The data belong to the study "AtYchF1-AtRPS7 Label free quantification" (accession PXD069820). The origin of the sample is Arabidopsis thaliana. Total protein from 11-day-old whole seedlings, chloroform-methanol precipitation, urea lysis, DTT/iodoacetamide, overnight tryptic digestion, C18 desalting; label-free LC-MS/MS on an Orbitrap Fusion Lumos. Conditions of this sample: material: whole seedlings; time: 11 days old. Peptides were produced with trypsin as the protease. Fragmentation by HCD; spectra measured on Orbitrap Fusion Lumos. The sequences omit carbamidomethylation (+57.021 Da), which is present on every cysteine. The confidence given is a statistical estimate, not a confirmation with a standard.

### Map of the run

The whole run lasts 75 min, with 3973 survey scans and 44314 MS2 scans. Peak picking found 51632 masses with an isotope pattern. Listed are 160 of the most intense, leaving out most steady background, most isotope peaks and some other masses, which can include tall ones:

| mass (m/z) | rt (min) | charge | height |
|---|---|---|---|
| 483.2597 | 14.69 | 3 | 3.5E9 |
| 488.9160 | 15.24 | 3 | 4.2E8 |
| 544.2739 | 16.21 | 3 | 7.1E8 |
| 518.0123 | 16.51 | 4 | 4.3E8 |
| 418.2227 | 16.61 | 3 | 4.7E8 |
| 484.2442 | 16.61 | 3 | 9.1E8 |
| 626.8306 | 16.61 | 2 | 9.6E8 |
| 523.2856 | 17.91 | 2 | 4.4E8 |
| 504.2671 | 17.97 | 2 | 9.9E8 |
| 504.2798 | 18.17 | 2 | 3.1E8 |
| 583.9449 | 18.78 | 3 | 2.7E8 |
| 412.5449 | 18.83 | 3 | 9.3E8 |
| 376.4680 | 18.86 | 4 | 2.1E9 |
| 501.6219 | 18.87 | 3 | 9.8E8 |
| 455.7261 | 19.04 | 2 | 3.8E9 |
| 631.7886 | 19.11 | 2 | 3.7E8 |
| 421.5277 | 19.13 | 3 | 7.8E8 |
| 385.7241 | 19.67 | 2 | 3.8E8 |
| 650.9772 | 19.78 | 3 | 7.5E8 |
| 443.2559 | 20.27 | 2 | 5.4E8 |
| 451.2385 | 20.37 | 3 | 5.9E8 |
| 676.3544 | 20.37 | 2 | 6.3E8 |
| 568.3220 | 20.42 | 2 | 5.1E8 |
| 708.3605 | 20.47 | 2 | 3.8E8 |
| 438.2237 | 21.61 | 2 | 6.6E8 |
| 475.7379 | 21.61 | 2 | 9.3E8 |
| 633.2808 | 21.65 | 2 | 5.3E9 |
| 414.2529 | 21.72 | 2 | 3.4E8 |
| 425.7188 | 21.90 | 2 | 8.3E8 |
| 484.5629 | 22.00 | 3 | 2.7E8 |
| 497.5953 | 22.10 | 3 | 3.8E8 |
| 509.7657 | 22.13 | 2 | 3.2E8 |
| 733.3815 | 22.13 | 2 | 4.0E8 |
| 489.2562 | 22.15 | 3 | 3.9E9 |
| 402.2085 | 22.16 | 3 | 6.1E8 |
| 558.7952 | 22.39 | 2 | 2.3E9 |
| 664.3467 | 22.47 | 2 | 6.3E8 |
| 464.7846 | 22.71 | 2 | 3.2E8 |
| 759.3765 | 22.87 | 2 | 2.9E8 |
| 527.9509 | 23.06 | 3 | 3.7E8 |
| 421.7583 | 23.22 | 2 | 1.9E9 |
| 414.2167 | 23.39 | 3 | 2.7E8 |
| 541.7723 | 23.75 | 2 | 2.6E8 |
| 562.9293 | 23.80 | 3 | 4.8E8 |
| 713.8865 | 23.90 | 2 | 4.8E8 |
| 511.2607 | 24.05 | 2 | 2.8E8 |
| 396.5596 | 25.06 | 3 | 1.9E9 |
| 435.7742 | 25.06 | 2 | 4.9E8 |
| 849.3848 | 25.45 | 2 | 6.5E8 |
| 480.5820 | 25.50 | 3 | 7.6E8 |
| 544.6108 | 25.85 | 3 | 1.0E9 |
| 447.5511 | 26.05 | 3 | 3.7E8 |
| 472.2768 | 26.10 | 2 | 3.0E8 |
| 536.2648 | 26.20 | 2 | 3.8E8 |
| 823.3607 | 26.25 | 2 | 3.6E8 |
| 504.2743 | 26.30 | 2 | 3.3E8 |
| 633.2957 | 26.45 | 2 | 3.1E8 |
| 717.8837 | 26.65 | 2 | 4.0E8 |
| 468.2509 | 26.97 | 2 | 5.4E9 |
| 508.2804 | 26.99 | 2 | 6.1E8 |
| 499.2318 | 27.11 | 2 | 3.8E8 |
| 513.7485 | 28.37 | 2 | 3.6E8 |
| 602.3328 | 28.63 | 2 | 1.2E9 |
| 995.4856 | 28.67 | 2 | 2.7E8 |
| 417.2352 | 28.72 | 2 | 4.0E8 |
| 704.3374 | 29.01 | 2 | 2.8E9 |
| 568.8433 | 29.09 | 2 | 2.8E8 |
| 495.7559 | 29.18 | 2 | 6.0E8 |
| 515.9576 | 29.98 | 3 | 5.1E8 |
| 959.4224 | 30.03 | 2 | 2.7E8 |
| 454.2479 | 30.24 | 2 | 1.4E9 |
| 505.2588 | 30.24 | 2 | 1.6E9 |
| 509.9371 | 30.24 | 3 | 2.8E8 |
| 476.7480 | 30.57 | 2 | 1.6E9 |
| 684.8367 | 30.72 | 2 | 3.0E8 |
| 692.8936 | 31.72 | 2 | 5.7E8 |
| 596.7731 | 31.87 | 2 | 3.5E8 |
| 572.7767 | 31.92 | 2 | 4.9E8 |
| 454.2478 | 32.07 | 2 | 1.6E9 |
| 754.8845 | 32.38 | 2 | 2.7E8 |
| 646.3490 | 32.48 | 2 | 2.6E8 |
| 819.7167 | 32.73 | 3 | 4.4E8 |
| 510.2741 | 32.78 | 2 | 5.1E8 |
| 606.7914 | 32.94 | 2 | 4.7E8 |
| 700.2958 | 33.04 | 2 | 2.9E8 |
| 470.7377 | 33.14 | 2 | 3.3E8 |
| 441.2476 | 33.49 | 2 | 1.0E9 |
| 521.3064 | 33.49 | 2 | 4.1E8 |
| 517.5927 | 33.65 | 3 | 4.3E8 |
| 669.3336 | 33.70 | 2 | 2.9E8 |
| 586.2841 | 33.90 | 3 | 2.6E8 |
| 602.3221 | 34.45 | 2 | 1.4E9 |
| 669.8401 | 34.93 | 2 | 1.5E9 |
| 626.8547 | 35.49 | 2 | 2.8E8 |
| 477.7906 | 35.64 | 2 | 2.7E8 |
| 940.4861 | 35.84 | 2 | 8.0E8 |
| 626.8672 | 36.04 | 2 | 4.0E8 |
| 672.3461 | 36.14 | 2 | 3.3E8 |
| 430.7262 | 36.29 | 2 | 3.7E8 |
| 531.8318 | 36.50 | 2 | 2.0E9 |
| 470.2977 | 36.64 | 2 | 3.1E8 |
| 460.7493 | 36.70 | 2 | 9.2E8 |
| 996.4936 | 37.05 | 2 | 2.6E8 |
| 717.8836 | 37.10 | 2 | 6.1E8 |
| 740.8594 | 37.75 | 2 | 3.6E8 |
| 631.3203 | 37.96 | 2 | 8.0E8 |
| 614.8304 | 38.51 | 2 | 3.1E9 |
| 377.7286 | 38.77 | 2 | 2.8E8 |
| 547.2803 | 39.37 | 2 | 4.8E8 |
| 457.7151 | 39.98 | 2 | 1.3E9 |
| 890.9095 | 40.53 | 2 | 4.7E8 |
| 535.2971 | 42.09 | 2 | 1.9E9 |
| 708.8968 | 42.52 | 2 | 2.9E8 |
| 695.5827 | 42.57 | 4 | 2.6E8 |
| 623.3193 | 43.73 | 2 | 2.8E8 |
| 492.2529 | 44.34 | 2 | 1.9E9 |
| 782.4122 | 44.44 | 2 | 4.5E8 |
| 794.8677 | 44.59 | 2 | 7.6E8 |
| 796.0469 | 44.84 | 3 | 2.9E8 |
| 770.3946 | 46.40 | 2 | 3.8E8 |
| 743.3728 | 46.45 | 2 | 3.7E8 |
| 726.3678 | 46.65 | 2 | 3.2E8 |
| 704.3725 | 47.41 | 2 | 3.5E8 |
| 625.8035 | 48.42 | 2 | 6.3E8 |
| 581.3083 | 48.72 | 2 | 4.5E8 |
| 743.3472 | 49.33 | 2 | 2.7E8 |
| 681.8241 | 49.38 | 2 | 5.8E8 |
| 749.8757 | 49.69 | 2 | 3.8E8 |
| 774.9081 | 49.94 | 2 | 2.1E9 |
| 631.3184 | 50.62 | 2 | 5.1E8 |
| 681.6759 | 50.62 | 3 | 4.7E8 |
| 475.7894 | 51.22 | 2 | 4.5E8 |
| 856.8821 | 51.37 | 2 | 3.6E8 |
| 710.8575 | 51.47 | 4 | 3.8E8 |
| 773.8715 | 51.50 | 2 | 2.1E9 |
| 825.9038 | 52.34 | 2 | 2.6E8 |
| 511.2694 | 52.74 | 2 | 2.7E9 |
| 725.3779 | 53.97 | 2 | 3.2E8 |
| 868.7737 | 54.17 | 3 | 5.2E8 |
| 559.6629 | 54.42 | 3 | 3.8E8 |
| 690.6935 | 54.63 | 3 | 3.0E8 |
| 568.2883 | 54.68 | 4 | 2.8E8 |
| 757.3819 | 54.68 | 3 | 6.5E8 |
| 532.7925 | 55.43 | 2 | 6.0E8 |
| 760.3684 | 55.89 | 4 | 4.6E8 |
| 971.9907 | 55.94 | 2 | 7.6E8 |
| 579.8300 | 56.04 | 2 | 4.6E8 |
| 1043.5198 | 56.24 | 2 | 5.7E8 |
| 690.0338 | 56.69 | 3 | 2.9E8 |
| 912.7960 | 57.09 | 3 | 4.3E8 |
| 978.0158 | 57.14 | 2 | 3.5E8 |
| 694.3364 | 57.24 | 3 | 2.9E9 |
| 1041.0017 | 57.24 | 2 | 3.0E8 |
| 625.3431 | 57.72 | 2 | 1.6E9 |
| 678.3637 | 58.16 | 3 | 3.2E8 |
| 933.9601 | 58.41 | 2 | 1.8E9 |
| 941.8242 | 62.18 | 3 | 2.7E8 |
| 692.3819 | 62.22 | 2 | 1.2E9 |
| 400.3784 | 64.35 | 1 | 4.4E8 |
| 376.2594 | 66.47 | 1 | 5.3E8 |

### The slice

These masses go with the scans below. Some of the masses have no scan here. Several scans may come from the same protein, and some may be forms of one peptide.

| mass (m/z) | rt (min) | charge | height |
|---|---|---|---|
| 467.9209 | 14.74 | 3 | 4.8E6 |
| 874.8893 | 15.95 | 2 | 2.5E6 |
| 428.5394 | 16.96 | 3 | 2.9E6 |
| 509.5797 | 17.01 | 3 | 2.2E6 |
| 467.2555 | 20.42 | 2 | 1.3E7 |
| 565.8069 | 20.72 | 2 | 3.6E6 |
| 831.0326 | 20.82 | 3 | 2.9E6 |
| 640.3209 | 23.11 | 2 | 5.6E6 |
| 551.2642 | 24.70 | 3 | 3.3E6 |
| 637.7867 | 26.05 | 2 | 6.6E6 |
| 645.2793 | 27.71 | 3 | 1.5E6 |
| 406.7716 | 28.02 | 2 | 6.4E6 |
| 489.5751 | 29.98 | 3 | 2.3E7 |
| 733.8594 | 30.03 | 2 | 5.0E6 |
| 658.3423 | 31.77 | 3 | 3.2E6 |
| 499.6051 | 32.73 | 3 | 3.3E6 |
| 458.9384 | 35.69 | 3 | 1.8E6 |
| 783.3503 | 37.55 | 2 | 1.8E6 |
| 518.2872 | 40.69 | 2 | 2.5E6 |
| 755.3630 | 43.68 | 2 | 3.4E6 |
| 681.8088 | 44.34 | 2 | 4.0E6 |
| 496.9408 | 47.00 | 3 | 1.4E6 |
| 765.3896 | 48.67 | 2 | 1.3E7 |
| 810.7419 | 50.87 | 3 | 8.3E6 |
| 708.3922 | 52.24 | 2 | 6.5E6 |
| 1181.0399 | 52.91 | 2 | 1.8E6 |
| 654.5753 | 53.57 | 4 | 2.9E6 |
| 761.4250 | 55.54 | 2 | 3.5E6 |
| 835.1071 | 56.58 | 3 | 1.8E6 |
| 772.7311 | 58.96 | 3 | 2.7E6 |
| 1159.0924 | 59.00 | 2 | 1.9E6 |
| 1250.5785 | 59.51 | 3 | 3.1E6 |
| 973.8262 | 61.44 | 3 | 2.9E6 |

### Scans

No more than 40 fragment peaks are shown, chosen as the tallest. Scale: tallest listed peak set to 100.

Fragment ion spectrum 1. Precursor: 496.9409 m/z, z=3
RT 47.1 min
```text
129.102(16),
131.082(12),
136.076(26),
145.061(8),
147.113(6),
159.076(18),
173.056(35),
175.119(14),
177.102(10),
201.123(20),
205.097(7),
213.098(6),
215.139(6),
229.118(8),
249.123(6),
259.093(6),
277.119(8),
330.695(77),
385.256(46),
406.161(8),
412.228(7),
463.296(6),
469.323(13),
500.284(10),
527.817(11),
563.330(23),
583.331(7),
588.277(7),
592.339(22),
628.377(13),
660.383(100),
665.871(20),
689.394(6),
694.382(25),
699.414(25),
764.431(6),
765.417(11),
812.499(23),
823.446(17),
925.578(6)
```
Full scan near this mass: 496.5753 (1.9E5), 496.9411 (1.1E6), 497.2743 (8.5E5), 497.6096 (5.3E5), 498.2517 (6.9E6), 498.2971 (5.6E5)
Annotated peaks: y1 +R = 175.12; y3 +PL = 385.26; y4 +D = 500.28; y5 +K = 628.38; y6 +A = 699.41; y7 +L = 812.50; y8 +I = 925.58; y8++ = 463.30; y9++ +E = 527.82; y10++ +E = 592.34; y11++ +F = 665.87; y12++ +G = 694.38; b2 +TG = 159.08; y10-H2O++ = 583.33; a2 = 131.08; internal FEE = 406.16
Candidate sequences: {"TGFEEILAKDPLR": 0.99}

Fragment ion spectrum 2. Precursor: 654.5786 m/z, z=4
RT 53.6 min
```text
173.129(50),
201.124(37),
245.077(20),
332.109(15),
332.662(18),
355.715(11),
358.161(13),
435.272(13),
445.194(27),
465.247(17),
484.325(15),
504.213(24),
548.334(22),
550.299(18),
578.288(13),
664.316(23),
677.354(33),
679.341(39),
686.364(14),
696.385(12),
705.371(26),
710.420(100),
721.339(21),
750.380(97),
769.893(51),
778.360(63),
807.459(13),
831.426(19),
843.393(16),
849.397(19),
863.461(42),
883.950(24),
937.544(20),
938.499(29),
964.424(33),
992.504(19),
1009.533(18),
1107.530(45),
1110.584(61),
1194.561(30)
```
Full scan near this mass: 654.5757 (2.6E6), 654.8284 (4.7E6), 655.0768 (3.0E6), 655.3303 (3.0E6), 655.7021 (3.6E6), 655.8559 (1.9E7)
Annotated peaks: y6 = 664.32; y6++ = 332.66; y7 +G = 721.34; y8 +G = 778.36; y9 +A = 849.40; y10 +D = 964.42; b4 = 504.21; b7 +PEL = 843.39; b12++ = 705.37; b13++ +E = 769.89; b15++ +ID = 883.95; internal LDE = 358.16
Candidate sequences: {"MKEDPELKPILDEIDAGGPSAMMK": 0.90}
Looks chimeric with: LSDELAEDLFR, charge 2, m/z 654.33; its peaks: b2 = 201.12; y3 = 435.27; b4 = 445.19; y4 = 550.30; y5 = 679.34; y6 = 750.38; y7 = 863.46; y8 = 992.50; y9 = 1107.53; y10 = 1194.56

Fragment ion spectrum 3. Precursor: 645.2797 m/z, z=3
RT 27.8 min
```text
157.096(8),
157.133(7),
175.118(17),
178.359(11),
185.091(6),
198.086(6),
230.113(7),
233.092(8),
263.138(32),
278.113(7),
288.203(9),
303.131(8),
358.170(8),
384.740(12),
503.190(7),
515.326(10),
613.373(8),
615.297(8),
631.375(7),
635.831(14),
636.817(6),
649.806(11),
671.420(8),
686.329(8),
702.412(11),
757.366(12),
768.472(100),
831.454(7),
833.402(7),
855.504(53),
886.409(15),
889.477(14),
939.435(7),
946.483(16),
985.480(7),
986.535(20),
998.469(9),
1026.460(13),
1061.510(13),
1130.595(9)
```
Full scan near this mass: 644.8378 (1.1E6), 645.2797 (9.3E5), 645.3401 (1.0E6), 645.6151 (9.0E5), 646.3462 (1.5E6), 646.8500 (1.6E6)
Annotated peaks: y5 = 615.30; y6 +A = 686.33; y7 +A = 757.37; y8 +E = 886.41; y9 +V = 985.48; y12++ +PSE = 649.81; b2 +YN = 278.11; b4-H2O = 503.19
Candidate sequences: {"YNENDPSEVEAAMEAHK": 0.90}

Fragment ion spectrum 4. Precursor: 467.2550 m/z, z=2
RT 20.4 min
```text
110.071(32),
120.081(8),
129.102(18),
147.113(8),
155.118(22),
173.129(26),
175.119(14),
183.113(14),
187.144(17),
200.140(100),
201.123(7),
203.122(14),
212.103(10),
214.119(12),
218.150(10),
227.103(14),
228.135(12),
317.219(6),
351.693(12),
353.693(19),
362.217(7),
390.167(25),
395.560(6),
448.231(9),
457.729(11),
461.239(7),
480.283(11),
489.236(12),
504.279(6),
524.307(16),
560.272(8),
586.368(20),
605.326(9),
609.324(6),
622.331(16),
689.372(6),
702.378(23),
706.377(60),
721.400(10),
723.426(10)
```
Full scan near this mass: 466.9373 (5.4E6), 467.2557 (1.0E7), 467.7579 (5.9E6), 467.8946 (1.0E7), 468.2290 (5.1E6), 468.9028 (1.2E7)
Annotated peaks: y1 +K = 147.11; y2 +A = 218.15; y3 +V = 317.22; y4 +Y = 480.28; y5 +E = 609.32; y6 +P = 706.38; y6++ = 353.69; b2 +NI = 228.14; y1-H2O = 129.10; y2-NH3 = 201.12; a2 = 200.14; internal PEY = 390.17; internal PEYV = 489.24; internal PEYVA = 560.27
Candidate sequences: {"NIPEYVAK": 0.99}

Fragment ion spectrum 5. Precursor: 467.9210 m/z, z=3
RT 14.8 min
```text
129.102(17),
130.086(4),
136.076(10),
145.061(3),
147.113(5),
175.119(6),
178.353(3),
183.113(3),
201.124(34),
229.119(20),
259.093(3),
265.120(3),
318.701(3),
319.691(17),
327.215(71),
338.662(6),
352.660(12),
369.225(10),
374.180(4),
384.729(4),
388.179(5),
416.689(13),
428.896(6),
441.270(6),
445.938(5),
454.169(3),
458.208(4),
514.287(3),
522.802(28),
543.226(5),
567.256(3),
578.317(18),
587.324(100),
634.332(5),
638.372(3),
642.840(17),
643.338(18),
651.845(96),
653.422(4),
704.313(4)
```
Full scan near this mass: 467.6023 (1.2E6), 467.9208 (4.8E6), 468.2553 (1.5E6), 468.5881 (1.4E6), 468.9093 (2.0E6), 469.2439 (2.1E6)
Annotated peaks: y1 +R = 175.12; y3 +PP = 369.23; y5 +KR = 653.42; y5++ = 327.22; y6++ +D = 384.73; y7++ +L = 441.27; y8++ +Y = 522.80; y9++ +E = 587.32; y10++ +E = 651.85; b2 +VE = 229.12; y5-NH3++ = 318.70; y8-NH3++ = 514.29; y9-H2O++ = 578.32; y10-H2O++ = 642.84; a2 = 201.12; internal EE = 259.09; immonium Y = 136.08; y10-H2O++ iso1 = 643.34
Candidate sequences: {"VEEYLDKRPPR": 0.99}

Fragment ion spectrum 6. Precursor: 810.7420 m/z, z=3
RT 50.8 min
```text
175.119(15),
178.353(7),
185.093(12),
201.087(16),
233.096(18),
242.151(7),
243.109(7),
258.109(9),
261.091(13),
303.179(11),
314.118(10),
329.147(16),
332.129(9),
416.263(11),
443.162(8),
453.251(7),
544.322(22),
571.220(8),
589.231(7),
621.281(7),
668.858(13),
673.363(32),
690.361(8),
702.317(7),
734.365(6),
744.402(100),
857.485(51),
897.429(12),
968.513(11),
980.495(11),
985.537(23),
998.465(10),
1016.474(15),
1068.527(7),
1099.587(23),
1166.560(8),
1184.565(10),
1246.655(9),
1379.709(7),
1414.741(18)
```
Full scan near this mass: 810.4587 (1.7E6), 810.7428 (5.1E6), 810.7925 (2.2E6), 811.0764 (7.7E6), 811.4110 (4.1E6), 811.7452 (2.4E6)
Annotated peaks: y1 +R = 175.12; y2 +Q = 303.18; y3 +L = 416.26; y4 +Q = 544.32; y5 +E = 673.36; y6 +A = 744.40; y7 +L = 857.49; y8 +Q = 985.54; y9 +N = 1099.59; y10 +F = 1246.66; y12 +PA = 1414.74; b2 +EM = 261.09; b3 +A = 332.13; b5 +EQ = 589.23; b6 +I = 702.32; b9 +AKD = 1016.47; b11 +PA = 1184.57; y8-NH3 = 968.51; b3-H2O = 314.12; b4-H2O = 443.16; b5-H2O = 571.22; b9-H2O = 998.47; b11-H2O = 1166.56; a2 = 233.10; internal AE = 201.09; internal QI = 242.15; internal NQ = 243.11; internal EQ = 258.11; internal AEQ = 329.15
Candidate sequences: {"EMAEQIAKDPAFNQLAEQLQR": 0.99}

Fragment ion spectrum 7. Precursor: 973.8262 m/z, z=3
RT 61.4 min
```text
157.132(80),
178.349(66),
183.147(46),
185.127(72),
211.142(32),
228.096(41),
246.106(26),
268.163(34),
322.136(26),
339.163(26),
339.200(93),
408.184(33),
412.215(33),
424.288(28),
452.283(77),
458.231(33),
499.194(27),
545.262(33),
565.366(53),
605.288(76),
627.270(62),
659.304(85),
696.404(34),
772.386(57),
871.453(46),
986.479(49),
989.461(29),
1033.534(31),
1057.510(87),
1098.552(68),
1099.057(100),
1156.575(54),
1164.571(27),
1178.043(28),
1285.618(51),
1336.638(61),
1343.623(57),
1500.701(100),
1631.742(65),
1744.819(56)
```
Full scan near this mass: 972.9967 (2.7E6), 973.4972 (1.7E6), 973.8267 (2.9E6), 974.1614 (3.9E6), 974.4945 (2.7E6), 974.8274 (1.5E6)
Annotated peaks: y4 = 458.23; y5 +S = 545.26; y6 +N = 659.30; y7 +I = 772.39; y8 +V = 871.45; y9 +D = 986.48; y10 +A = 1057.51; y11 +V = 1156.58; y12 +E = 1285.62; y14 +SQ = 1500.70; y15 +M = 1631.74; y16 +L = 1744.82; y21++ = 1098.55; b2 +AL = 185.13; b26++ = 1343.62; b5-H2O = 412.22; a2 = 157.13; internal PI-CO = 183.15; internal PI = 211.14; internal SSA-H2O = 228.10; internal SSA = 246.11; internal PIG = 268.16; internal SAY = 322.14; internal PIGA = 339.20; internal PIGAI = 452.28; internal PIGAIL = 565.37; y21++ iso1 = 1099.06
Candidate sequences: {"ALSSAYMPIGAILMSQEVADVINSHSSK": 0.99}

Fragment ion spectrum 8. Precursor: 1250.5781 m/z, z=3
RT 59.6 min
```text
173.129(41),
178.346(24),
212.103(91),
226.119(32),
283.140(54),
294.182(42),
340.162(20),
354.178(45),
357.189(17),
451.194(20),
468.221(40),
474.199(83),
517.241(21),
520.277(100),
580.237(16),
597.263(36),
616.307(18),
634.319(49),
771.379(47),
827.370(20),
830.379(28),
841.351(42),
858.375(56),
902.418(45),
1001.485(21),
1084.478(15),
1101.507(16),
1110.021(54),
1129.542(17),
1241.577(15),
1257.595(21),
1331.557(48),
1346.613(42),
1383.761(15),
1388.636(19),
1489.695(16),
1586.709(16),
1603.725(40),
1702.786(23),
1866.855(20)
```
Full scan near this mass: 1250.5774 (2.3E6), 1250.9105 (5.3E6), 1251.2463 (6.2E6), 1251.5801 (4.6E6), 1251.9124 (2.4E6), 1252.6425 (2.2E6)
Annotated peaks: y2 +FK = 294.18; y4 +PE = 520.28; y5 +N = 634.32; y6 +H = 771.38; y7 +M = 902.42; y8 +V = 1001.49; y9 +Q = 1129.54; y10 +Q = 1257.60; y11 +M = 1388.64; y12 +T = 1489.70; y13 +N = 1603.73; y14 +V = 1702.79; y18++ = 1110.02; y22++ = 1346.61; y5-H2O = 616.31; y13-NH3 = 1586.71; y18-NH3++ = 1101.51; b18-H2O = 1866.86; a2 = 173.13; internal PN = 212.10; internal PQ = 226.12; internal PNA = 283.14; internal PNAG = 340.16; internal PQQ = 354.18; internal PNAGQ = 468.22; internal PNFD = 474.20; internal PQQY = 517.24; internal PNAGQE = 597.26
Candidate sequences: {"SIPNAGQEGGFPNFDPQQYVNTMQQVMHNPEFK": 0.90}

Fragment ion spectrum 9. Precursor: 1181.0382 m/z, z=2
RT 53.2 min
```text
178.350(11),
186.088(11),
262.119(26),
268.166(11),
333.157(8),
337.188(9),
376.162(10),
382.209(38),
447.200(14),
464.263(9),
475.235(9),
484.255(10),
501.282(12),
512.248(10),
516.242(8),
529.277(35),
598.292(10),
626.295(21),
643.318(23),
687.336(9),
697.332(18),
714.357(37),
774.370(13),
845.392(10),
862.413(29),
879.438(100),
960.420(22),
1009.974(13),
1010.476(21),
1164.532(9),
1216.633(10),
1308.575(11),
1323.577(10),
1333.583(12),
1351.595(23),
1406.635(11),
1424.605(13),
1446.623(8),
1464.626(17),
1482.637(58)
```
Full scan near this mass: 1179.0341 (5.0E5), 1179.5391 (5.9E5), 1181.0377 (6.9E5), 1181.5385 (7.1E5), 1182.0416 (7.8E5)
Annotated peaks: y8 = 879.44; y9 +M = 1010.48; b7 = 687.34; b8 +S = 774.37; b15 = 1351.60; b16 +M = 1482.64; y3-H2O = 333.16; y8-NH3 = 862.41; b4-H2O = 382.21; b6-H2O = 598.29; b15-H2O = 1333.58; b16-H2O = 1464.63; internal NA = 186.09; internal NF = 262.12; internal PGL = 268.17; internal NFN = 376.16; internal NFNA = 447.20; internal PGLNF = 529.28; internal PGLNFN = 643.32
Candidate sequences: {"SSKPESASGSSTSSAMPGLNFNAF": 0.60}

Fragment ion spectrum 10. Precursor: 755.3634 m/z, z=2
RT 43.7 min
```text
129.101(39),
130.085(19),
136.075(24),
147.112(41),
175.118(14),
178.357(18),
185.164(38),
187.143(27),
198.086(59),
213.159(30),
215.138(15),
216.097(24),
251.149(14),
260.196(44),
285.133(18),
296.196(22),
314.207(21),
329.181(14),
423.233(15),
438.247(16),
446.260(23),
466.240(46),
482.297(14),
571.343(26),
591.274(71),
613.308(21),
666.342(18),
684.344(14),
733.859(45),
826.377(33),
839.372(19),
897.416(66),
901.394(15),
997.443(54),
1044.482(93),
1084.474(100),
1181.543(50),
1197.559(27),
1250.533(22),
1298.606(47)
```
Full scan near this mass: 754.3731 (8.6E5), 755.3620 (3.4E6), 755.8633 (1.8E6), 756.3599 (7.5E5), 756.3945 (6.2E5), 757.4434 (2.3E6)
Annotated peaks: y1 +K = 147.11; y2 +L = 260.20; y4 +GE = 446.26; y6 +GY = 666.34; y7 +C = 826.38; y8 +A = 897.42; y9 +F = 1044.48; y10 +H = 1181.54; y10++ = 591.27; b2 +(carb)-TA = 216.10; b3 +L = 329.18; b4 +H = 466.24; b5 +F = 613.31; b6 +A = 684.34; b8 +CG = 901.39; b11 +YGE = 1250.53; y1-H2O = 129.10; y1-NH3 = 130.09; b2-H2O = 198.09; a4 = 438.25; internal LH = 251.15; internal HF = 285.13; immonium Y = 136.08
Candidate sequences: {"(carb)-TALHFACGYGELK": 0.85}

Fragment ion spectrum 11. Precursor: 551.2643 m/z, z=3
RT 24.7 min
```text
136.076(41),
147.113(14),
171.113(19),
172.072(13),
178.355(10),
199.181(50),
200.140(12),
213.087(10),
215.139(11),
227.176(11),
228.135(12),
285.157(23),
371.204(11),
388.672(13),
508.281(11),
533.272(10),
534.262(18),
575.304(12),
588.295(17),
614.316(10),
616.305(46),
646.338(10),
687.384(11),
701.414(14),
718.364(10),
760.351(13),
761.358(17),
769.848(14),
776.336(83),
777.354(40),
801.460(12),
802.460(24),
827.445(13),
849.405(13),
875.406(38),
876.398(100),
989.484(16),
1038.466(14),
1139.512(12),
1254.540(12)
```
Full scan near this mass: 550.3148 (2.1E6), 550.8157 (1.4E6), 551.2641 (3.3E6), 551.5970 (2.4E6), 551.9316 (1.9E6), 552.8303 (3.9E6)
Annotated peaks: y1 +K = 147.11; y3 +HS = 371.20; y6 +GST = 616.31; y7 +C = 776.34; y7++ = 388.67; y8 +V = 875.41; y9 +Y = 1038.47; y10 +T = 1139.51; y11 +D = 1254.54; y14++ +GNL = 769.85; b2 +LG = 171.11; b3 +N = 285.16; b6 +LDT = 614.32; b7-NH3 = 760.35; internal GN = 172.07; internal NL-CO = 200.14; internal NL = 228.14; immonium Y = 136.08
Candidate sequences: {"LGNLDTYVCGSTHSK": 0.99}

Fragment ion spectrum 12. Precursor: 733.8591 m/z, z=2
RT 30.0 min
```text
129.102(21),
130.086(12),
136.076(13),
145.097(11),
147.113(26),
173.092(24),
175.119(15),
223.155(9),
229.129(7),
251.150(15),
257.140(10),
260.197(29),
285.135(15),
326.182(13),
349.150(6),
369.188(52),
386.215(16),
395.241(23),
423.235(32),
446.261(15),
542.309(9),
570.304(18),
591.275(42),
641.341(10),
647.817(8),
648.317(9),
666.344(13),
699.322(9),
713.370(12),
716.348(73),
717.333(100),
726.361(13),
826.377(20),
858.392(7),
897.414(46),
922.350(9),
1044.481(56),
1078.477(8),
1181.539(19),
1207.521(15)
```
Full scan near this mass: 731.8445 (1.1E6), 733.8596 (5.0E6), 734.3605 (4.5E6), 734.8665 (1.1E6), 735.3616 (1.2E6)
Compared with scan 10, this peptide measures about 43.01 Da lighter. The peaks in common include scan 10's y2, y4, y6, y7, y8, y9, y10 and y10++. Moved by the same mass: scan 10's b2 to 173.09, b4 to 423.24, b5 to 570.30, b6 to 641.34, b8 to 858.39.
Annotated peaks: y1 +K = 147.11; y2 +L = 260.20; y4 +GE = 446.26; y6 +GY = 666.34; y7 +C = 826.38; y8 +A = 897.41; y9 +F = 1044.48; y10 +H = 1181.54; y10++ = 591.28; y11++ +L = 647.82; b2 +TA = 173.09; b4 +LH = 423.24; b5 +F = 570.30; b6 +A = 641.34; b8 +CG = 858.39; b10 +YG = 1078.48; b11 +E = 1207.52; y1-H2O = 129.10; y1-NH3 = 130.09; a2 = 145.10; a4 = 395.24; a5 = 542.31; internal LH-CO = 223.16; internal LH = 251.15; internal HF-CO = 257.14; internal HF = 285.14; immonium Y = 136.08; y11++ iso1 = 648.32
Candidate sequences: {"TALHFACGYGELK": 0.99}

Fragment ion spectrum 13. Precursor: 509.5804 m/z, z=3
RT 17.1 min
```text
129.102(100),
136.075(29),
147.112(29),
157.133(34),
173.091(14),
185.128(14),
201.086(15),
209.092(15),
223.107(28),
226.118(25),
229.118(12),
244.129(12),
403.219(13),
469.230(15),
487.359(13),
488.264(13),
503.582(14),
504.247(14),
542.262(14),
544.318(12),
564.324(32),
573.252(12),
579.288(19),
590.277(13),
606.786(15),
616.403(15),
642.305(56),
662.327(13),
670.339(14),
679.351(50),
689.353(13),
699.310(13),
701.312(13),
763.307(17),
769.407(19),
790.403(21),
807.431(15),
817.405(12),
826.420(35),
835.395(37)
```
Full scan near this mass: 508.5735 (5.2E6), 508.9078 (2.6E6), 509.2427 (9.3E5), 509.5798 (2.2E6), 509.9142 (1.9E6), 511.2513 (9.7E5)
Annotated peaks: y1 +K = 147.11; y4 +NFR = 564.32; y5 +D = 679.35; y6 +F = 826.42; y8++ +EQ = 542.26; y9++ +E = 606.79; y10++ +A = 642.31; b2 +DK = 244.13; b5 +AEE = 573.25; b6 +Q = 701.31; y1-H2O = 129.10; y5-NH3 = 662.33; y7-NH3++ = 469.23; b2-H2O = 226.12
Candidate sequences: {"DKAEEQFDNFRK": 0.99}

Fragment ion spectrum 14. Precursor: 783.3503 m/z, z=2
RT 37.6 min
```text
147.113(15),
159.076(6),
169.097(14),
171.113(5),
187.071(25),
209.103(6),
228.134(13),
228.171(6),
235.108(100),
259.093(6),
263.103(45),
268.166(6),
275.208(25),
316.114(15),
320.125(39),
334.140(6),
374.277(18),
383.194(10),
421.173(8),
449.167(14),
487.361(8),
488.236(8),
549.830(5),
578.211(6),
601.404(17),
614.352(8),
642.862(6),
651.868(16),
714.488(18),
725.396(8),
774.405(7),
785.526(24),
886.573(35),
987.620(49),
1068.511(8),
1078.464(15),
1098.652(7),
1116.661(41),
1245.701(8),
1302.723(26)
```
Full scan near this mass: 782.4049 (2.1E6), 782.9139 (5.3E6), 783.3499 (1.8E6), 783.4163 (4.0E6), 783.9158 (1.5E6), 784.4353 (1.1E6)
Annotated peaks: y5 = 488.24; b8 = 1078.46
Candidate sequences: {"KWLCCMQAPAVDS": 0.45}

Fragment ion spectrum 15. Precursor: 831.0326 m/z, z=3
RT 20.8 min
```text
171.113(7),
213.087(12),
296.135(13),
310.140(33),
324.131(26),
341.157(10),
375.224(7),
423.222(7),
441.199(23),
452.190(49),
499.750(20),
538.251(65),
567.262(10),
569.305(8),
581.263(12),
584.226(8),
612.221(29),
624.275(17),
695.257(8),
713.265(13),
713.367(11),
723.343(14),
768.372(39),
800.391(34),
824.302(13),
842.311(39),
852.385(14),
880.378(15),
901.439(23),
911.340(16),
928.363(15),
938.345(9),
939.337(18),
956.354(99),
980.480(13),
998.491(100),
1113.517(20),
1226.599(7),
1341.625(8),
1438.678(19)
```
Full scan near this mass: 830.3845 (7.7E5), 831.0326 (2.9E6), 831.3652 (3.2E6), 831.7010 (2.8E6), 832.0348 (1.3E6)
Annotated peaks: y3 +VEK = 375.22; y5 +GH = 569.31; y8 +SGS = 800.39; y9 +T = 901.44; y10 +P = 998.49; y10++ = 499.75; y11 +D = 1113.52; y12 +L = 1226.60; y13 +D = 1341.63; y14 +P = 1438.68; y15++ +P = 768.37; b3 +(ac)-SGH = 324.13; b4 +Q = 452.19; b5 +C = 612.22; b6 +T = 713.27; b7 +E = 842.31; b8 +N = 956.35; y10-H2O = 980.48; b6-H2O = 695.26; b7-H2O = 824.30; b8-H2O = 938.35; a3 = 296.14; a5 = 584.23; a8 = 928.36; internal PD = 213.09; internal PPD = 310.14; internal PPDL = 423.22; internal PDLD = 441.20; internal PPDLD = 538.25
Candidate sequences: {"(ac)-SGHQCTENPPDLDPTSGSGHVEK": 0.99}

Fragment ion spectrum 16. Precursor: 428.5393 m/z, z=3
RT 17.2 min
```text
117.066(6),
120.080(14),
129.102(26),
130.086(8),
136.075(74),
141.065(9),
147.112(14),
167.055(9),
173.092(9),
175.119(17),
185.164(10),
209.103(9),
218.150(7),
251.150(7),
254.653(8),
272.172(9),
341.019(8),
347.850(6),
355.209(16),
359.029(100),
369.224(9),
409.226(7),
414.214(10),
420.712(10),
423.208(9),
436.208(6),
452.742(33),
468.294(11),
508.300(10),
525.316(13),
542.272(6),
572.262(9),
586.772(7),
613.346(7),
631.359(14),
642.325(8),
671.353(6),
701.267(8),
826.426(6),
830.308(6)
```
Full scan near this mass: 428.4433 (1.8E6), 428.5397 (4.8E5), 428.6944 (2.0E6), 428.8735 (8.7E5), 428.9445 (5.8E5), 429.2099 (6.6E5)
Relative to scan 13, this peptide measures about 243.12 Da lighter. The peaks in common include scan 13's y1, y6 and y8++.
Annotated peaks: y1 +K = 147.11; y6 = 826.43; y8++ +EQ = 542.27; y1-H2O = 129.10; y1-NH3 = 130.09; a2 = 173.09; immonium F = 120.08
Candidate sequences: {"AEEQFDNFRK": 0.90}

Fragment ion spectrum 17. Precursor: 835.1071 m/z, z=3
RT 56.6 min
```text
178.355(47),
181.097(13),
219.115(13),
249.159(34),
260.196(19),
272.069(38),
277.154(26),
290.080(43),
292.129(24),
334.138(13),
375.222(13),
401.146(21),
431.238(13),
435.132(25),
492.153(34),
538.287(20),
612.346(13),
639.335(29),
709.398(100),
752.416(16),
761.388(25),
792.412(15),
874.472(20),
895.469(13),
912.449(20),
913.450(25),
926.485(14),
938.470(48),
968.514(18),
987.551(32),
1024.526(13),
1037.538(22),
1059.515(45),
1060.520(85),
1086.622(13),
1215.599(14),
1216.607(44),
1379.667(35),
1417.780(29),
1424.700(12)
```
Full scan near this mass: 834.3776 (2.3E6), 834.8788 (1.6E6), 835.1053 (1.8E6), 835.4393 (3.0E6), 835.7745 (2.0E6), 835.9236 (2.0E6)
Annotated peaks: y8 = 761.39; y9 +I = 874.47; y10 +L = 987.55; y11 +V = 1086.62; y12++ +H = 612.35; y14 +PP = 1417.78; y14++ = 709.40; y18++ = 968.51; b2 +LY = 277.15; a2 = 249.16; internal PPHV = 431.24
Candidate sequences: {"LYYQFELEPPHVLITATAAGNR": 0.90}
Looks chimeric with: ECYGVFCLTYDLK, charge 2, m/z 834.38; its peaks: y2 = 260.20; b2 = 290.08; y3 = 375.22; y4 = 538.29; y5 = 639.34; y6 = 752.42; y7 = 912.45; y8 = 1059.52; y10 = 1215.60

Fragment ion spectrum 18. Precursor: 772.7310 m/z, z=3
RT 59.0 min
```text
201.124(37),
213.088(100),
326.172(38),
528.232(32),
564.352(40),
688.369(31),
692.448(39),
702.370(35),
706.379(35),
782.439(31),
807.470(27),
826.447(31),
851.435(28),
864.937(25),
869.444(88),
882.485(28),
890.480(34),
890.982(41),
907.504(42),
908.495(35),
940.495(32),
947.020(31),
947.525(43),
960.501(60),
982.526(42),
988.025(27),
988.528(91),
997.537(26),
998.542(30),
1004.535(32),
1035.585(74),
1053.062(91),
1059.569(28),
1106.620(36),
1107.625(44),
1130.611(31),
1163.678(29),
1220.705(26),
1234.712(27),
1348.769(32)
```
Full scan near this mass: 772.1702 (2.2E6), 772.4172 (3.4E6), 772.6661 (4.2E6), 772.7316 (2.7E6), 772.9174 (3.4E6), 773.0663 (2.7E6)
Annotated peaks: y8 = 960.50; y9 +V = 1059.57; y10 +A = 1130.61
Candidate sequences: {"ECVSLLLENGAAVTLQNLDEK": 0.60}

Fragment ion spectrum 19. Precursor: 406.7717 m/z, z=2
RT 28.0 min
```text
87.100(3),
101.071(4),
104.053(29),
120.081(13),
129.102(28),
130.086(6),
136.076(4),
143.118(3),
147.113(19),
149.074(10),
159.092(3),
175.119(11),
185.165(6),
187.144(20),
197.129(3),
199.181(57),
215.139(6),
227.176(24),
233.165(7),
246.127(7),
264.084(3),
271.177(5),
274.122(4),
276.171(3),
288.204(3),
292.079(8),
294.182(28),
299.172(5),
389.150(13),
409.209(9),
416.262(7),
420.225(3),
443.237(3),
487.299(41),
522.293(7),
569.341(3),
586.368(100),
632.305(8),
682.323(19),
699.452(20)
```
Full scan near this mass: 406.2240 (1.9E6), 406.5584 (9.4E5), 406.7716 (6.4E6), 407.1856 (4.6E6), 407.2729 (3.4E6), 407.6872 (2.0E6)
Annotated peaks: y1 +R = 175.12; y2 +I = 288.20; y3 +Q = 416.26; y4 +A = 487.30; y5 +V = 586.37; y6 +L = 699.45; b2 +LL = 227.18; y2-NH3 = 271.18; y5-NH3 = 569.34; a2 = 199.18; internal VAQ = 299.17; immonium Q = 101.07
Candidate sequences: {"LLVAQIR": 0.99}

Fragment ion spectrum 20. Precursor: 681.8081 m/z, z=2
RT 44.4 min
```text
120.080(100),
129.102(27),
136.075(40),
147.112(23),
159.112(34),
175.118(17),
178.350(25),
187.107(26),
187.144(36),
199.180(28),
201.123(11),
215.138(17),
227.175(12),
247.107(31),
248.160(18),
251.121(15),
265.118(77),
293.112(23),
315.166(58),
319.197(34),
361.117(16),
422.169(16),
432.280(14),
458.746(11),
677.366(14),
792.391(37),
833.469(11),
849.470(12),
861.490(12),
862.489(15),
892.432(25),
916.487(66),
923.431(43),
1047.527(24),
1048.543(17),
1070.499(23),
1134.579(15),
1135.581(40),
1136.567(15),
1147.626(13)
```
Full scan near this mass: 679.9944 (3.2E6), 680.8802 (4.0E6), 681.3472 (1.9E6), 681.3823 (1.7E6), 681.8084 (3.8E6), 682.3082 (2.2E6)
Annotated peaks: y1 +K = 147.11; y2 +T = 248.16; y3 +A = 319.20; y4 +I = 432.28; y6 +NM = 677.37; y7 +D = 792.39; y8 +M = 923.43; y9 +F = 1070.50; b2 +EY = 293.11; y1-H2O = 129.10; b3-H2O = 422.17; a2 = 265.12; internal MDN = 361.12; immonium F = 120.08; immonium Y = 136.08
Candidate sequences: {"EYFMDNMIATK": 0.99}

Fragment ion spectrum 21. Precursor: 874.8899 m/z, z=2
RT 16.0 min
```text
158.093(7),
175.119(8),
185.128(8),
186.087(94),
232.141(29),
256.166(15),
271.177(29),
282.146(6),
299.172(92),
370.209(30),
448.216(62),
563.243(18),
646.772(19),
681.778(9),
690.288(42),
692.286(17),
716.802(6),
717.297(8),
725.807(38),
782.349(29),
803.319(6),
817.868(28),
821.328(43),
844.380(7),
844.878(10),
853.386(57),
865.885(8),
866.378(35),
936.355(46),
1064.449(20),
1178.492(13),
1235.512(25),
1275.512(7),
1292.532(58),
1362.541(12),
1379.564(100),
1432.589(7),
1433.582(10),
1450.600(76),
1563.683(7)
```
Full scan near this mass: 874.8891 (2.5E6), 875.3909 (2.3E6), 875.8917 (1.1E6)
Annotated peaks: y1 +R = 175.12; y2 +G = 232.14; y4 +SE = 448.22; y5 +D = 563.24; y6 +E = 692.29; y7 +E = 821.33; y8 +D = 936.36; y9 +K = 1064.45; y10 +N = 1178.49; y11 +G = 1235.51; y12 +G = 1292.53; y12++ = 646.77; y13 +S = 1379.56; y13++ = 690.29; y14 +A = 1450.60; y14++ = 725.81; y15 +L = 1563.68; y15++ = 782.35; y16++ +A = 817.87; b2 +(carb)-AA = 186.09; b3 +L = 299.17; b4 +A = 370.21; y7-H2O = 803.32; y12-NH3 = 1275.51; y13-NH3 = 1362.54; y13-NH3++ = 681.78; y14-H2O = 1432.59; y14-NH3 = 1433.58; y14-H2O++ = 716.80; y14-NH3++ = 717.30; a2 = 158.09; a3 = 271.18; precursor-H2O++ = 865.89; precursor-NH3++ = 866.38; internal AL = 185.13; internal ALA = 256.17
Candidate sequences: {"(carb)-AALASGGNKDEEDSEGR": 0.90}

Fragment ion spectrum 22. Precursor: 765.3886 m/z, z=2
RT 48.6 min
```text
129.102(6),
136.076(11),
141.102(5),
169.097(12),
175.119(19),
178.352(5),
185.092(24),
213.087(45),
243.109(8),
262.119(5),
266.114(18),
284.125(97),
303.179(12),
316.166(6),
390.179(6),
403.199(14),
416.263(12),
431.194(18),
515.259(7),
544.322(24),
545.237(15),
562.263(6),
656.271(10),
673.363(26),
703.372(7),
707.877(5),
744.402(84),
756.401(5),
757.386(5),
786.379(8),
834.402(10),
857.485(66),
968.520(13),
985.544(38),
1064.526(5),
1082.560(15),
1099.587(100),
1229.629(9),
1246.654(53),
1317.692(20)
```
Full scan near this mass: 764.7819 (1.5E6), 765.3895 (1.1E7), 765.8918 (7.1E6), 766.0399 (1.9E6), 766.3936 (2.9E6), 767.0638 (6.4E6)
Relative to scan 6, this peptide measures about 900.44 Da lighter. Shared peaks include scan 6's y3, y4, y5, y6, y7, y8, y9 and y10. Moved by the same mass: scan 6's b11 to 284.13 (b3 here).
Annotated peaks: y1 +R = 175.12; y2 +Q = 303.18; y3 +L = 416.26; y4 +Q = 544.32; y5 +E = 673.36; y6 +A = 744.40; y7 +L = 857.49; y8 +Q = 985.54; y9 +N = 1099.59; y10 +F = 1246.65; y11 +A = 1317.69; y12++ +P = 707.88; b2 +DP = 213.09; b3 +A = 284.13; b4 +F = 431.19; b5 +N = 545.24; b7 +QL = 786.38; y8-NH3 = 968.52; y9-NH3 = 1082.56; y10-NH3 = 1229.63; b3-H2O = 266.11; b6-NH3 = 656.27; a2 = 185.09; a4 = 403.20; internal PA-CO = 141.10; internal PA = 169.10; internal NQ = 243.11; internal FN = 262.12; internal PAF = 316.17; internal FNQ = 390.18
Candidate sequences: {"DPAFNQLAEQLQR": 0.99}

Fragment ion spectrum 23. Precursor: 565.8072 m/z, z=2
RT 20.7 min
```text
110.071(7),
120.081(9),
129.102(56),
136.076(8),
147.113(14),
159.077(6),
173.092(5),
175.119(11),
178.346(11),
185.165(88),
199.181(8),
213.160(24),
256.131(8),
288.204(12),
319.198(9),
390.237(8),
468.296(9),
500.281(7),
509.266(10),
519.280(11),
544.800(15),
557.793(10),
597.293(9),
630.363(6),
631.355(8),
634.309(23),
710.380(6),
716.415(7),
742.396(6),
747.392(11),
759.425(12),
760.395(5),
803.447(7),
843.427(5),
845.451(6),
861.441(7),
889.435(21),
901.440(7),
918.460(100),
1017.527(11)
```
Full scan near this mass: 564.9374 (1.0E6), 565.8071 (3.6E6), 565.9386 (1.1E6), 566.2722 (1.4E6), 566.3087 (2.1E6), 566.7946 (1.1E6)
Annotated peaks: y1 +R = 175.12; y2 +L = 288.20; y5 +LDD = 631.36; y6 +E = 760.40; y7 +E = 889.44; y8 +K = 1017.53; y8++ = 509.27; b4 = 500.28; b7 +LDD = 843.43; b6-H2O = 710.38
Candidate sequences: {"LKEELDDLR": 0.90}

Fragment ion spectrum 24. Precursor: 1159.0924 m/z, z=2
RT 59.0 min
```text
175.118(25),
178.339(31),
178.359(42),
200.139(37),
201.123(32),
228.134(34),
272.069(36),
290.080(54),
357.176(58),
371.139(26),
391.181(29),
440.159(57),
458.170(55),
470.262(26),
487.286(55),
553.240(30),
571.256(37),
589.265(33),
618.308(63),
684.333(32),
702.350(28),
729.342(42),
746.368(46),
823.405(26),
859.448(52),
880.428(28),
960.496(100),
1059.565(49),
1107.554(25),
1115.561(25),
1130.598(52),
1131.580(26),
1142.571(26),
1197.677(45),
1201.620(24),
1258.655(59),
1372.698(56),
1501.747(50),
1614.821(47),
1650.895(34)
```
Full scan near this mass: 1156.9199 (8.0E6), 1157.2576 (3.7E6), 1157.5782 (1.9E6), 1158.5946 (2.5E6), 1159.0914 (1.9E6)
Annotated peaks: y3 +DEK = 391.18; y5 +NL = 618.31; y6 +Q = 746.37; y7 +L = 859.45; y8 +T = 960.50; y9 +V = 1059.57; y10 +A = 1130.60; y11 +A = 1201.62; y12 +G = 1258.66; y13 +N = 1372.70; y14 +E = 1501.75; y15 +L = 1614.82; b2 +EC = 290.08; b5 +VSL = 589.27; b6 +L = 702.35; y6-NH3 = 729.34; b2-H2O = 272.07; b3-H2O = 371.14; b4-H2O = 458.17; b5-H2O = 571.26; b6-H2O = 684.33; internal NL-CO = 200.14; internal SL = 201.12; internal NL = 228.13; internal LEN = 357.18; internal LLEN = 470.26
Candidate sequences: {"ECVSLLLENGAAVTLQNLDEK selected as M+1": 0.99}

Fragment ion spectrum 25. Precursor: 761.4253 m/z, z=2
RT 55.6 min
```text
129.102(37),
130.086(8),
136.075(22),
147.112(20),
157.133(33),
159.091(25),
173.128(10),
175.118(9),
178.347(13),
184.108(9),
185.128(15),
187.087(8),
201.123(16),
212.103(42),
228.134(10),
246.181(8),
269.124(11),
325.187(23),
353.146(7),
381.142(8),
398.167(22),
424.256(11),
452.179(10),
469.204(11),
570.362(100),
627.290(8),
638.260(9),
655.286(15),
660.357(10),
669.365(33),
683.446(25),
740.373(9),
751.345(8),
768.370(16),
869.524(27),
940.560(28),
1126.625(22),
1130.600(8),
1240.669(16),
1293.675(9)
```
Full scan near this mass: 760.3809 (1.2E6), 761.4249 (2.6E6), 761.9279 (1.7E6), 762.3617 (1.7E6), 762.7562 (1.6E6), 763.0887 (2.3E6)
Annotated peaks: y1 +K = 147.11; y2 +V = 246.18; y5 +PNL = 570.36; y6 +I = 683.45; y7 +W = 869.52; y8 +A = 940.56; y10 +GE = 1126.63; y11 +N = 1240.67; y12++ +P = 669.37; b2 +AL = 185.13; y1-H2O = 129.10; y1-NH3 = 130.09; y12-H2O++ = 660.36; a2 = 157.13; internal PN-CO = 184.11; internal PN = 212.10; internal NL = 228.13; internal PNG = 269.12; internal LPN = 325.19; internal PNGE = 398.17; internal PNLV = 424.26; internal PNGEA = 469.20; internal PNGEAW = 655.29; immonium W = 159.09
Candidate sequences: {"ALPNGEAWIPNLVK": 0.99}

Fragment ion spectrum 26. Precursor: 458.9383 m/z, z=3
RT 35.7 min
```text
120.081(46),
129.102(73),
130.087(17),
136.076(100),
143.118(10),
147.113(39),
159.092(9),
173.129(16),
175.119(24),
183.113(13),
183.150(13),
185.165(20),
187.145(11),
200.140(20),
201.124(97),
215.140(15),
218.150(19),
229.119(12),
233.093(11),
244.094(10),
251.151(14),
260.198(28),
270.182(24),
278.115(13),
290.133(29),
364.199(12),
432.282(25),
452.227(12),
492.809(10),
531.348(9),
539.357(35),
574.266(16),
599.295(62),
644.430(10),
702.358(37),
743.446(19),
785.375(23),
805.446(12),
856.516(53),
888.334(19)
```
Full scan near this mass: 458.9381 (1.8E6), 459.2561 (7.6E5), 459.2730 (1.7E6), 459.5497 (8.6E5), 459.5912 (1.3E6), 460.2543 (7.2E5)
Annotated peaks: y1 +K = 147.11; y2 +A = 218.15; y4 +TL = 432.28; y5 +V = 531.35; y6 +L = 644.43; y8 +PD = 856.52; y9++ +K = 492.81; b2 +YN = 278.12; y1-H2O = 129.10; y1-NH3 = 130.09; y2-H2O = 200.14; y2-NH3 = 201.12; immonium Y = 136.08
Candidate sequences: {"YNIKPDLVTLAK": 0.99}

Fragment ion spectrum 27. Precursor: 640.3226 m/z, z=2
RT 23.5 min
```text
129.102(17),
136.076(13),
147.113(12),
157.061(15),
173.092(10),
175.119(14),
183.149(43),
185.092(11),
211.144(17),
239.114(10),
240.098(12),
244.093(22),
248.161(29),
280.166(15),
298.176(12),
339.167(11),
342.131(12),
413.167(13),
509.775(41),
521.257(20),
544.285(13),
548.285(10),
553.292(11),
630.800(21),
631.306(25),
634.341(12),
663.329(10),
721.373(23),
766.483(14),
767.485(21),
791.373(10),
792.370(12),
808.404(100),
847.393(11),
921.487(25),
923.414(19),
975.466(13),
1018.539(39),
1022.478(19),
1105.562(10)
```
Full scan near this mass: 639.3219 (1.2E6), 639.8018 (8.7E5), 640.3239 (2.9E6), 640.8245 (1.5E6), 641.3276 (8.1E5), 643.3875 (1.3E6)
Annotated peaks: none
Candidate sequences: unknown

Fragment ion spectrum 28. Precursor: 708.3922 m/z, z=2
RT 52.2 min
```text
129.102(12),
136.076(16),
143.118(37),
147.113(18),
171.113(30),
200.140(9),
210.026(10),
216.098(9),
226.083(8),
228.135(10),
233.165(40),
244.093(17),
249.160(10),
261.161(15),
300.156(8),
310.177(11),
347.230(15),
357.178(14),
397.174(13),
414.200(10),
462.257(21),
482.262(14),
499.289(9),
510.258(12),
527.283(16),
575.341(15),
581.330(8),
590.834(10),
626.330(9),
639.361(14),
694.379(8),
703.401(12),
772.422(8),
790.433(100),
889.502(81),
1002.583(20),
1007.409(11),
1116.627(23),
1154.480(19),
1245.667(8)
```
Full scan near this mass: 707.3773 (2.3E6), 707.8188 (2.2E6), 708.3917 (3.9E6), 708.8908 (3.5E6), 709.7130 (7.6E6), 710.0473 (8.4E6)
Annotated peaks: y1 +K = 147.11; y3 +TV = 347.23; y4 +D = 462.26; y5 +I = 575.34; y6 +Q = 703.40; y7 +S = 790.43; y8 +V = 889.50; y9 +L = 1002.58; y10 +N = 1116.63; y11 +E = 1245.67; b2 +GL = 171.11; b3 +E = 300.16; b4 +N = 414.20; b5 +L = 527.28; y1-H2O = 129.10; y7-H2O = 772.42; b4-NH3 = 397.17; b5-NH3 = 510.26; a2 = 143.12; a5 = 499.29; internal NL-CO = 200.14; internal SQ = 216.10; internal EN-H2O = 226.08; internal NL = 228.14; internal EN = 244.09; internal LEN = 357.18
Candidate sequences: {"GLENLVSQIDTVK": 0.99}

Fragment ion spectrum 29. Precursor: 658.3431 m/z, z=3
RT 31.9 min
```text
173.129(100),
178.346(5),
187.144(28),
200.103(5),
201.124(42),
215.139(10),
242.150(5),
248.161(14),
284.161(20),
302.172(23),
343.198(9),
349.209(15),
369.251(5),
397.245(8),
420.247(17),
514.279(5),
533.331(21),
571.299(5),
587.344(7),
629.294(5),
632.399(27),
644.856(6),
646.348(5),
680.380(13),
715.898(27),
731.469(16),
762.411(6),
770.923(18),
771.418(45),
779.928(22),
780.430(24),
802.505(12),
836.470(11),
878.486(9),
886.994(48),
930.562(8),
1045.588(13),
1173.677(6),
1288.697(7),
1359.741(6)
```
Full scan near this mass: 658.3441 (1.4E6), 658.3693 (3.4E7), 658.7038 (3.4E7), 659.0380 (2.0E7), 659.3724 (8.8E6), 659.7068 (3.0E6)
Annotated peaks: y5++ = 302.17; y10-H2O++ = 514.28
Candidate sequences: {"CAQVLIDAGASVNAVDKNK": 0.45, "NAASKRGM(ox)TPISGHFGGLR": 0.05}
Looks chimeric with: TVTIQAADKDQAVVLATTK, charge 3, m/z 658.37; its peaks: b2 = 201.12; y2 = 248.16; y3 = 349.21; y4 = 420.25; y5 = 533.33; y6 = 632.40; y7 = 731.47; y8 = 802.51; y9 = 930.56; y10 = 1045.59; y11 = 1173.68; y13 = 1359.74

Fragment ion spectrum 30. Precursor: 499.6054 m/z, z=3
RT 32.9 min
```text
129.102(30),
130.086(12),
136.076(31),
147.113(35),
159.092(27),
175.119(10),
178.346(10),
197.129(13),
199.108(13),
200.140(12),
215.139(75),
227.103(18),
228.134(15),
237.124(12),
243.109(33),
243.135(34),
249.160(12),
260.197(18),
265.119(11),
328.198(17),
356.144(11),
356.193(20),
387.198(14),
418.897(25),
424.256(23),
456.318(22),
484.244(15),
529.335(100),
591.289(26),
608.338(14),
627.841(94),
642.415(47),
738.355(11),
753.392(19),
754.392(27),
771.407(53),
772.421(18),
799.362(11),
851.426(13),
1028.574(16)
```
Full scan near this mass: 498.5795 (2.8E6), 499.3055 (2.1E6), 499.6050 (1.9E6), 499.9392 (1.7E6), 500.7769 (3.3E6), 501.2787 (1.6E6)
Annotated peaks: y1 +K = 147.11; y2 +L = 260.20; y4 +PV = 456.32; y8 = 1028.57; y10++ +PE = 627.84; y10+++ = 418.90; b2 +LE = 243.14; y1-H2O = 129.10; y1-NH3 = 130.09; a2 = 215.14; internal EPE = 356.14; internal PEEK = 484.24; internal PEEKEW = 799.36; immonium W = 159.09
Candidate sequences: {"LEPEEKEWPVLK": 0.90}
Looks chimeric with: AGNLIPVSVK, charge 2, m/z 499.31; its peaks: b3 = 243.11; b4 = 356.19; y5 = 529.34; y6 = 642.42

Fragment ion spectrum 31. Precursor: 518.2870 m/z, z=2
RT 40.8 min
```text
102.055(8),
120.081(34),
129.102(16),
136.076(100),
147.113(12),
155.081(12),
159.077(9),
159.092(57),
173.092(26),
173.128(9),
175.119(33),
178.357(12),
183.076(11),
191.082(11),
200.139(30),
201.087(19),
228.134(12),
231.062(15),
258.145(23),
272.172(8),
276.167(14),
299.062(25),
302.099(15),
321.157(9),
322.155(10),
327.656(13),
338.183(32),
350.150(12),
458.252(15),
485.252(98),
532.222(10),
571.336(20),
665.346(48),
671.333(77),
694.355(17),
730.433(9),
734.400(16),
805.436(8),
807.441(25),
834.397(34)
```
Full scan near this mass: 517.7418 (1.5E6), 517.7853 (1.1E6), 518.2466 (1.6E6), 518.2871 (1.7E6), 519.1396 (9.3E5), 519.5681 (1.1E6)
Annotated peaks: y1 +K = 147.11; y6 = 730.43; b2 +TG = 159.08; y1-H2O = 129.10; immonium E = 102.06; immonium F = 120.08
Candidate sequences: {"TGFEEILVK": 0.70, "SGIIPVMYR": 0.10}

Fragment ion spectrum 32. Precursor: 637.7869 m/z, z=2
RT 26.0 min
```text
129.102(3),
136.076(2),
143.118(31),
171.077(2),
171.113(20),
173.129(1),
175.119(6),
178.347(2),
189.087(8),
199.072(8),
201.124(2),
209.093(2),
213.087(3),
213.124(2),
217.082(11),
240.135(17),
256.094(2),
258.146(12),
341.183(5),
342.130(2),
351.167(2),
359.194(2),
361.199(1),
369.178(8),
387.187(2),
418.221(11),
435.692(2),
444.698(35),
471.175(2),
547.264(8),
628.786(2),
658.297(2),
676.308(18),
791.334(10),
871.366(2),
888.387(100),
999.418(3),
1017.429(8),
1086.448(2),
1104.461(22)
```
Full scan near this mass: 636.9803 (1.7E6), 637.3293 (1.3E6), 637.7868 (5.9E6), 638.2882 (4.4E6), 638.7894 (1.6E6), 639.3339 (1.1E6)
Annotated peaks: y1 +R = 175.12; y2 +W = 361.20; y3 +G = 418.22; y4 +E = 547.26; y5 +E = 676.31; y6 +D = 791.33; y7 +P = 888.39; y7++ = 444.70; y8 +E = 1017.43; y9 +S = 1104.46; b2 +GL = 171.11; b3 +S = 258.15; b4 +E = 387.19; y5-H2O = 658.30; y7-NH3 = 871.37; y7-H2O++ = 435.69; y8-H2O = 999.42; y9-H2O = 1086.45; b3-H2O = 240.14; b4-H2O = 369.18; a2 = 143.12; a4 = 359.19; precursor-H2O++ = 628.79; internal LS-CO = 173.13; internal SE-CO = 189.09; internal SE-H2O = 199.07; internal LS = 201.12; internal PD = 213.09; internal SE = 217.08; internal EPD = 342.13; internal EPDE = 471.18
Candidate sequences: {"GLSEPDEEGWR": 0.99}

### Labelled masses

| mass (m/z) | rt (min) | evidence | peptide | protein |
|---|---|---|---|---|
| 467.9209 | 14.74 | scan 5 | VEEYLDKRPPR | PSP |
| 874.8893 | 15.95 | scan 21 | (carb)-AALASGGNKDEEDSEGR | AKR2A (or a close relative) |
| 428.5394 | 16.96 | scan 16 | AEEQFDNFRK | Uncharacterized protein (A0A384KTJ9) |
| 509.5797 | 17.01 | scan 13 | DKAEEQFDNFRK | Uncharacterized protein (A0A384KTJ9) |
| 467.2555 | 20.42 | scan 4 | NIPEYVAK | POP2 |
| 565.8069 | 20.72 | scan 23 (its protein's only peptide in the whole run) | LKEELDDLR | CRWN4 (rests on one peptide) |
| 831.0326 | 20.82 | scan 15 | (ac)-SGHQCTENPPDLDPTSGSGHVEK | MDB19.5 |
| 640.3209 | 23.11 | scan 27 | not assigned | - |
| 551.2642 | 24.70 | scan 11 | LGNLDTYVCGSTHSK | MDB19.5 |
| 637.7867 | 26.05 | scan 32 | GLSEPDEEGWR | PPD4 |
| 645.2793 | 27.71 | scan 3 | YNENDPSEVEAAMEAHK | MDB19.5 |
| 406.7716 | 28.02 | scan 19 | LLVAQIR | Uncharacterized protein (A0A384KTJ9) |
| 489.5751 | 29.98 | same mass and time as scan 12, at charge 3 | TALHFACGYGELK | AKR2A |
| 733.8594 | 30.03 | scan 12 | TALHFACGYGELK | AKR2A |
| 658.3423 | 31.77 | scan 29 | CAQVLIDAGASVNAVDKNK (only a guess) | AKR2A, if the peptide is right |
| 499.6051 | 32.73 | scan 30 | LEPEEKEWPVLK | Uncharacterized protein (A0A384KTJ9) |
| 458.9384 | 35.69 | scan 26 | YNIKPDLVTLAK | POP2 |
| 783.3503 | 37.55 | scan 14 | KWLCCMQAPAVDS (only a guess) | NOI4, if the peptide is right |
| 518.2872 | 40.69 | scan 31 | TGFEEILVK (uncertain) | a variant or close relative of Uncharacterized protein (A0A384KTJ9), if the peptide is right |
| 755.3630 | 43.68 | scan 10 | (carb)-TALHFACGYGELK | AKR2A |
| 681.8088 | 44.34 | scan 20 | EYFMDNMIATK | Uncharacterized protein (A0A384KTJ9) |
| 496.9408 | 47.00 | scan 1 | TGFEEILAKDPLR | Uncharacterized protein (A0A384KTJ9) |
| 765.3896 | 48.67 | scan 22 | DPAFNQLAEQLQR | AKR2A |
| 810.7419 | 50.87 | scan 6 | EMAEQIAKDPAFNQLAEQLQR | AKR2A |
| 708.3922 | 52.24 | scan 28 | GLENLVSQIDTVK | At5g22580 |
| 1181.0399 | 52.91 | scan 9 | SSKPESASGSSTSSAMPGLNFNAF (uncertain) | AKR2A, if the peptide is right |
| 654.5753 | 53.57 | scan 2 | MKEDPELKPILDEIDAGGPSAMMK | AKR2A |
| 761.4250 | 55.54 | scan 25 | ALPNGEAWIPNLVK | TOC33 |
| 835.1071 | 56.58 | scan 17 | LYYQFELEPPHVLITATAAGNR | PPD4 |
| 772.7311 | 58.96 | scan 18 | ECVSLLLENGAAVTLQNLDEK (uncertain) | AKR2A, if the peptide is right |
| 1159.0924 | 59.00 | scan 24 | ECVSLLLENGAAVTLQNLDEK selected as M+1 | AKR2A |
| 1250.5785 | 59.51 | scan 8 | SIPNAGQEGGFPNFDPQQYVNTMQQVMHNPEFK | AKR2A |
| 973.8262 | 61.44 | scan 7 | ALSSAYMPIGAILMSQEVADVINSHSSK | POP2 |

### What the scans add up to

- Scans 1, 13, 16, 19, 20 and 30: 6 peptides of Uncharacterized protein (At3g53560, A0A384KTJ9). These scans cover residues 207-218, 233-245, 291-297, 338-349 and 359-369 of its 388 residues. Scan 31 may belong here too.
- Scans 2, 6, 8, 10, 12, 21, 22 and 24: 7 peptides of Ankyrin repeat domain-containing protein 2A (AKR2A, Q9SAR5). These scans cover residues 63-116, 155-178, 236-265 and 298-318 of its 342 residues. 1 of the peptides could also come from a close relative. Scans 9, 18 and 29 may belong here too.
- Scans 3, 11 and 15: 3 peptides of Alpha/beta-Hydrolases superfamily protein (MDB19.5, Q94JY3). These scans cover residues 2-39 and 212-228 of its 239 residues.
- Scans 4, 7 and 26: 3 peptides of Gamma-aminobutyrate transaminase POP2, mitochondrial (POP2, Q94CE5). These scans cover residues 316-355 and 386-393 of its 504 residues.
- Scans 17 and 32: 2 peptides of PsbP domain-containing protein 4, chloroplastic (PPD4, O49292). These scans cover residues 84-94 and 209-230 of its 260 residues.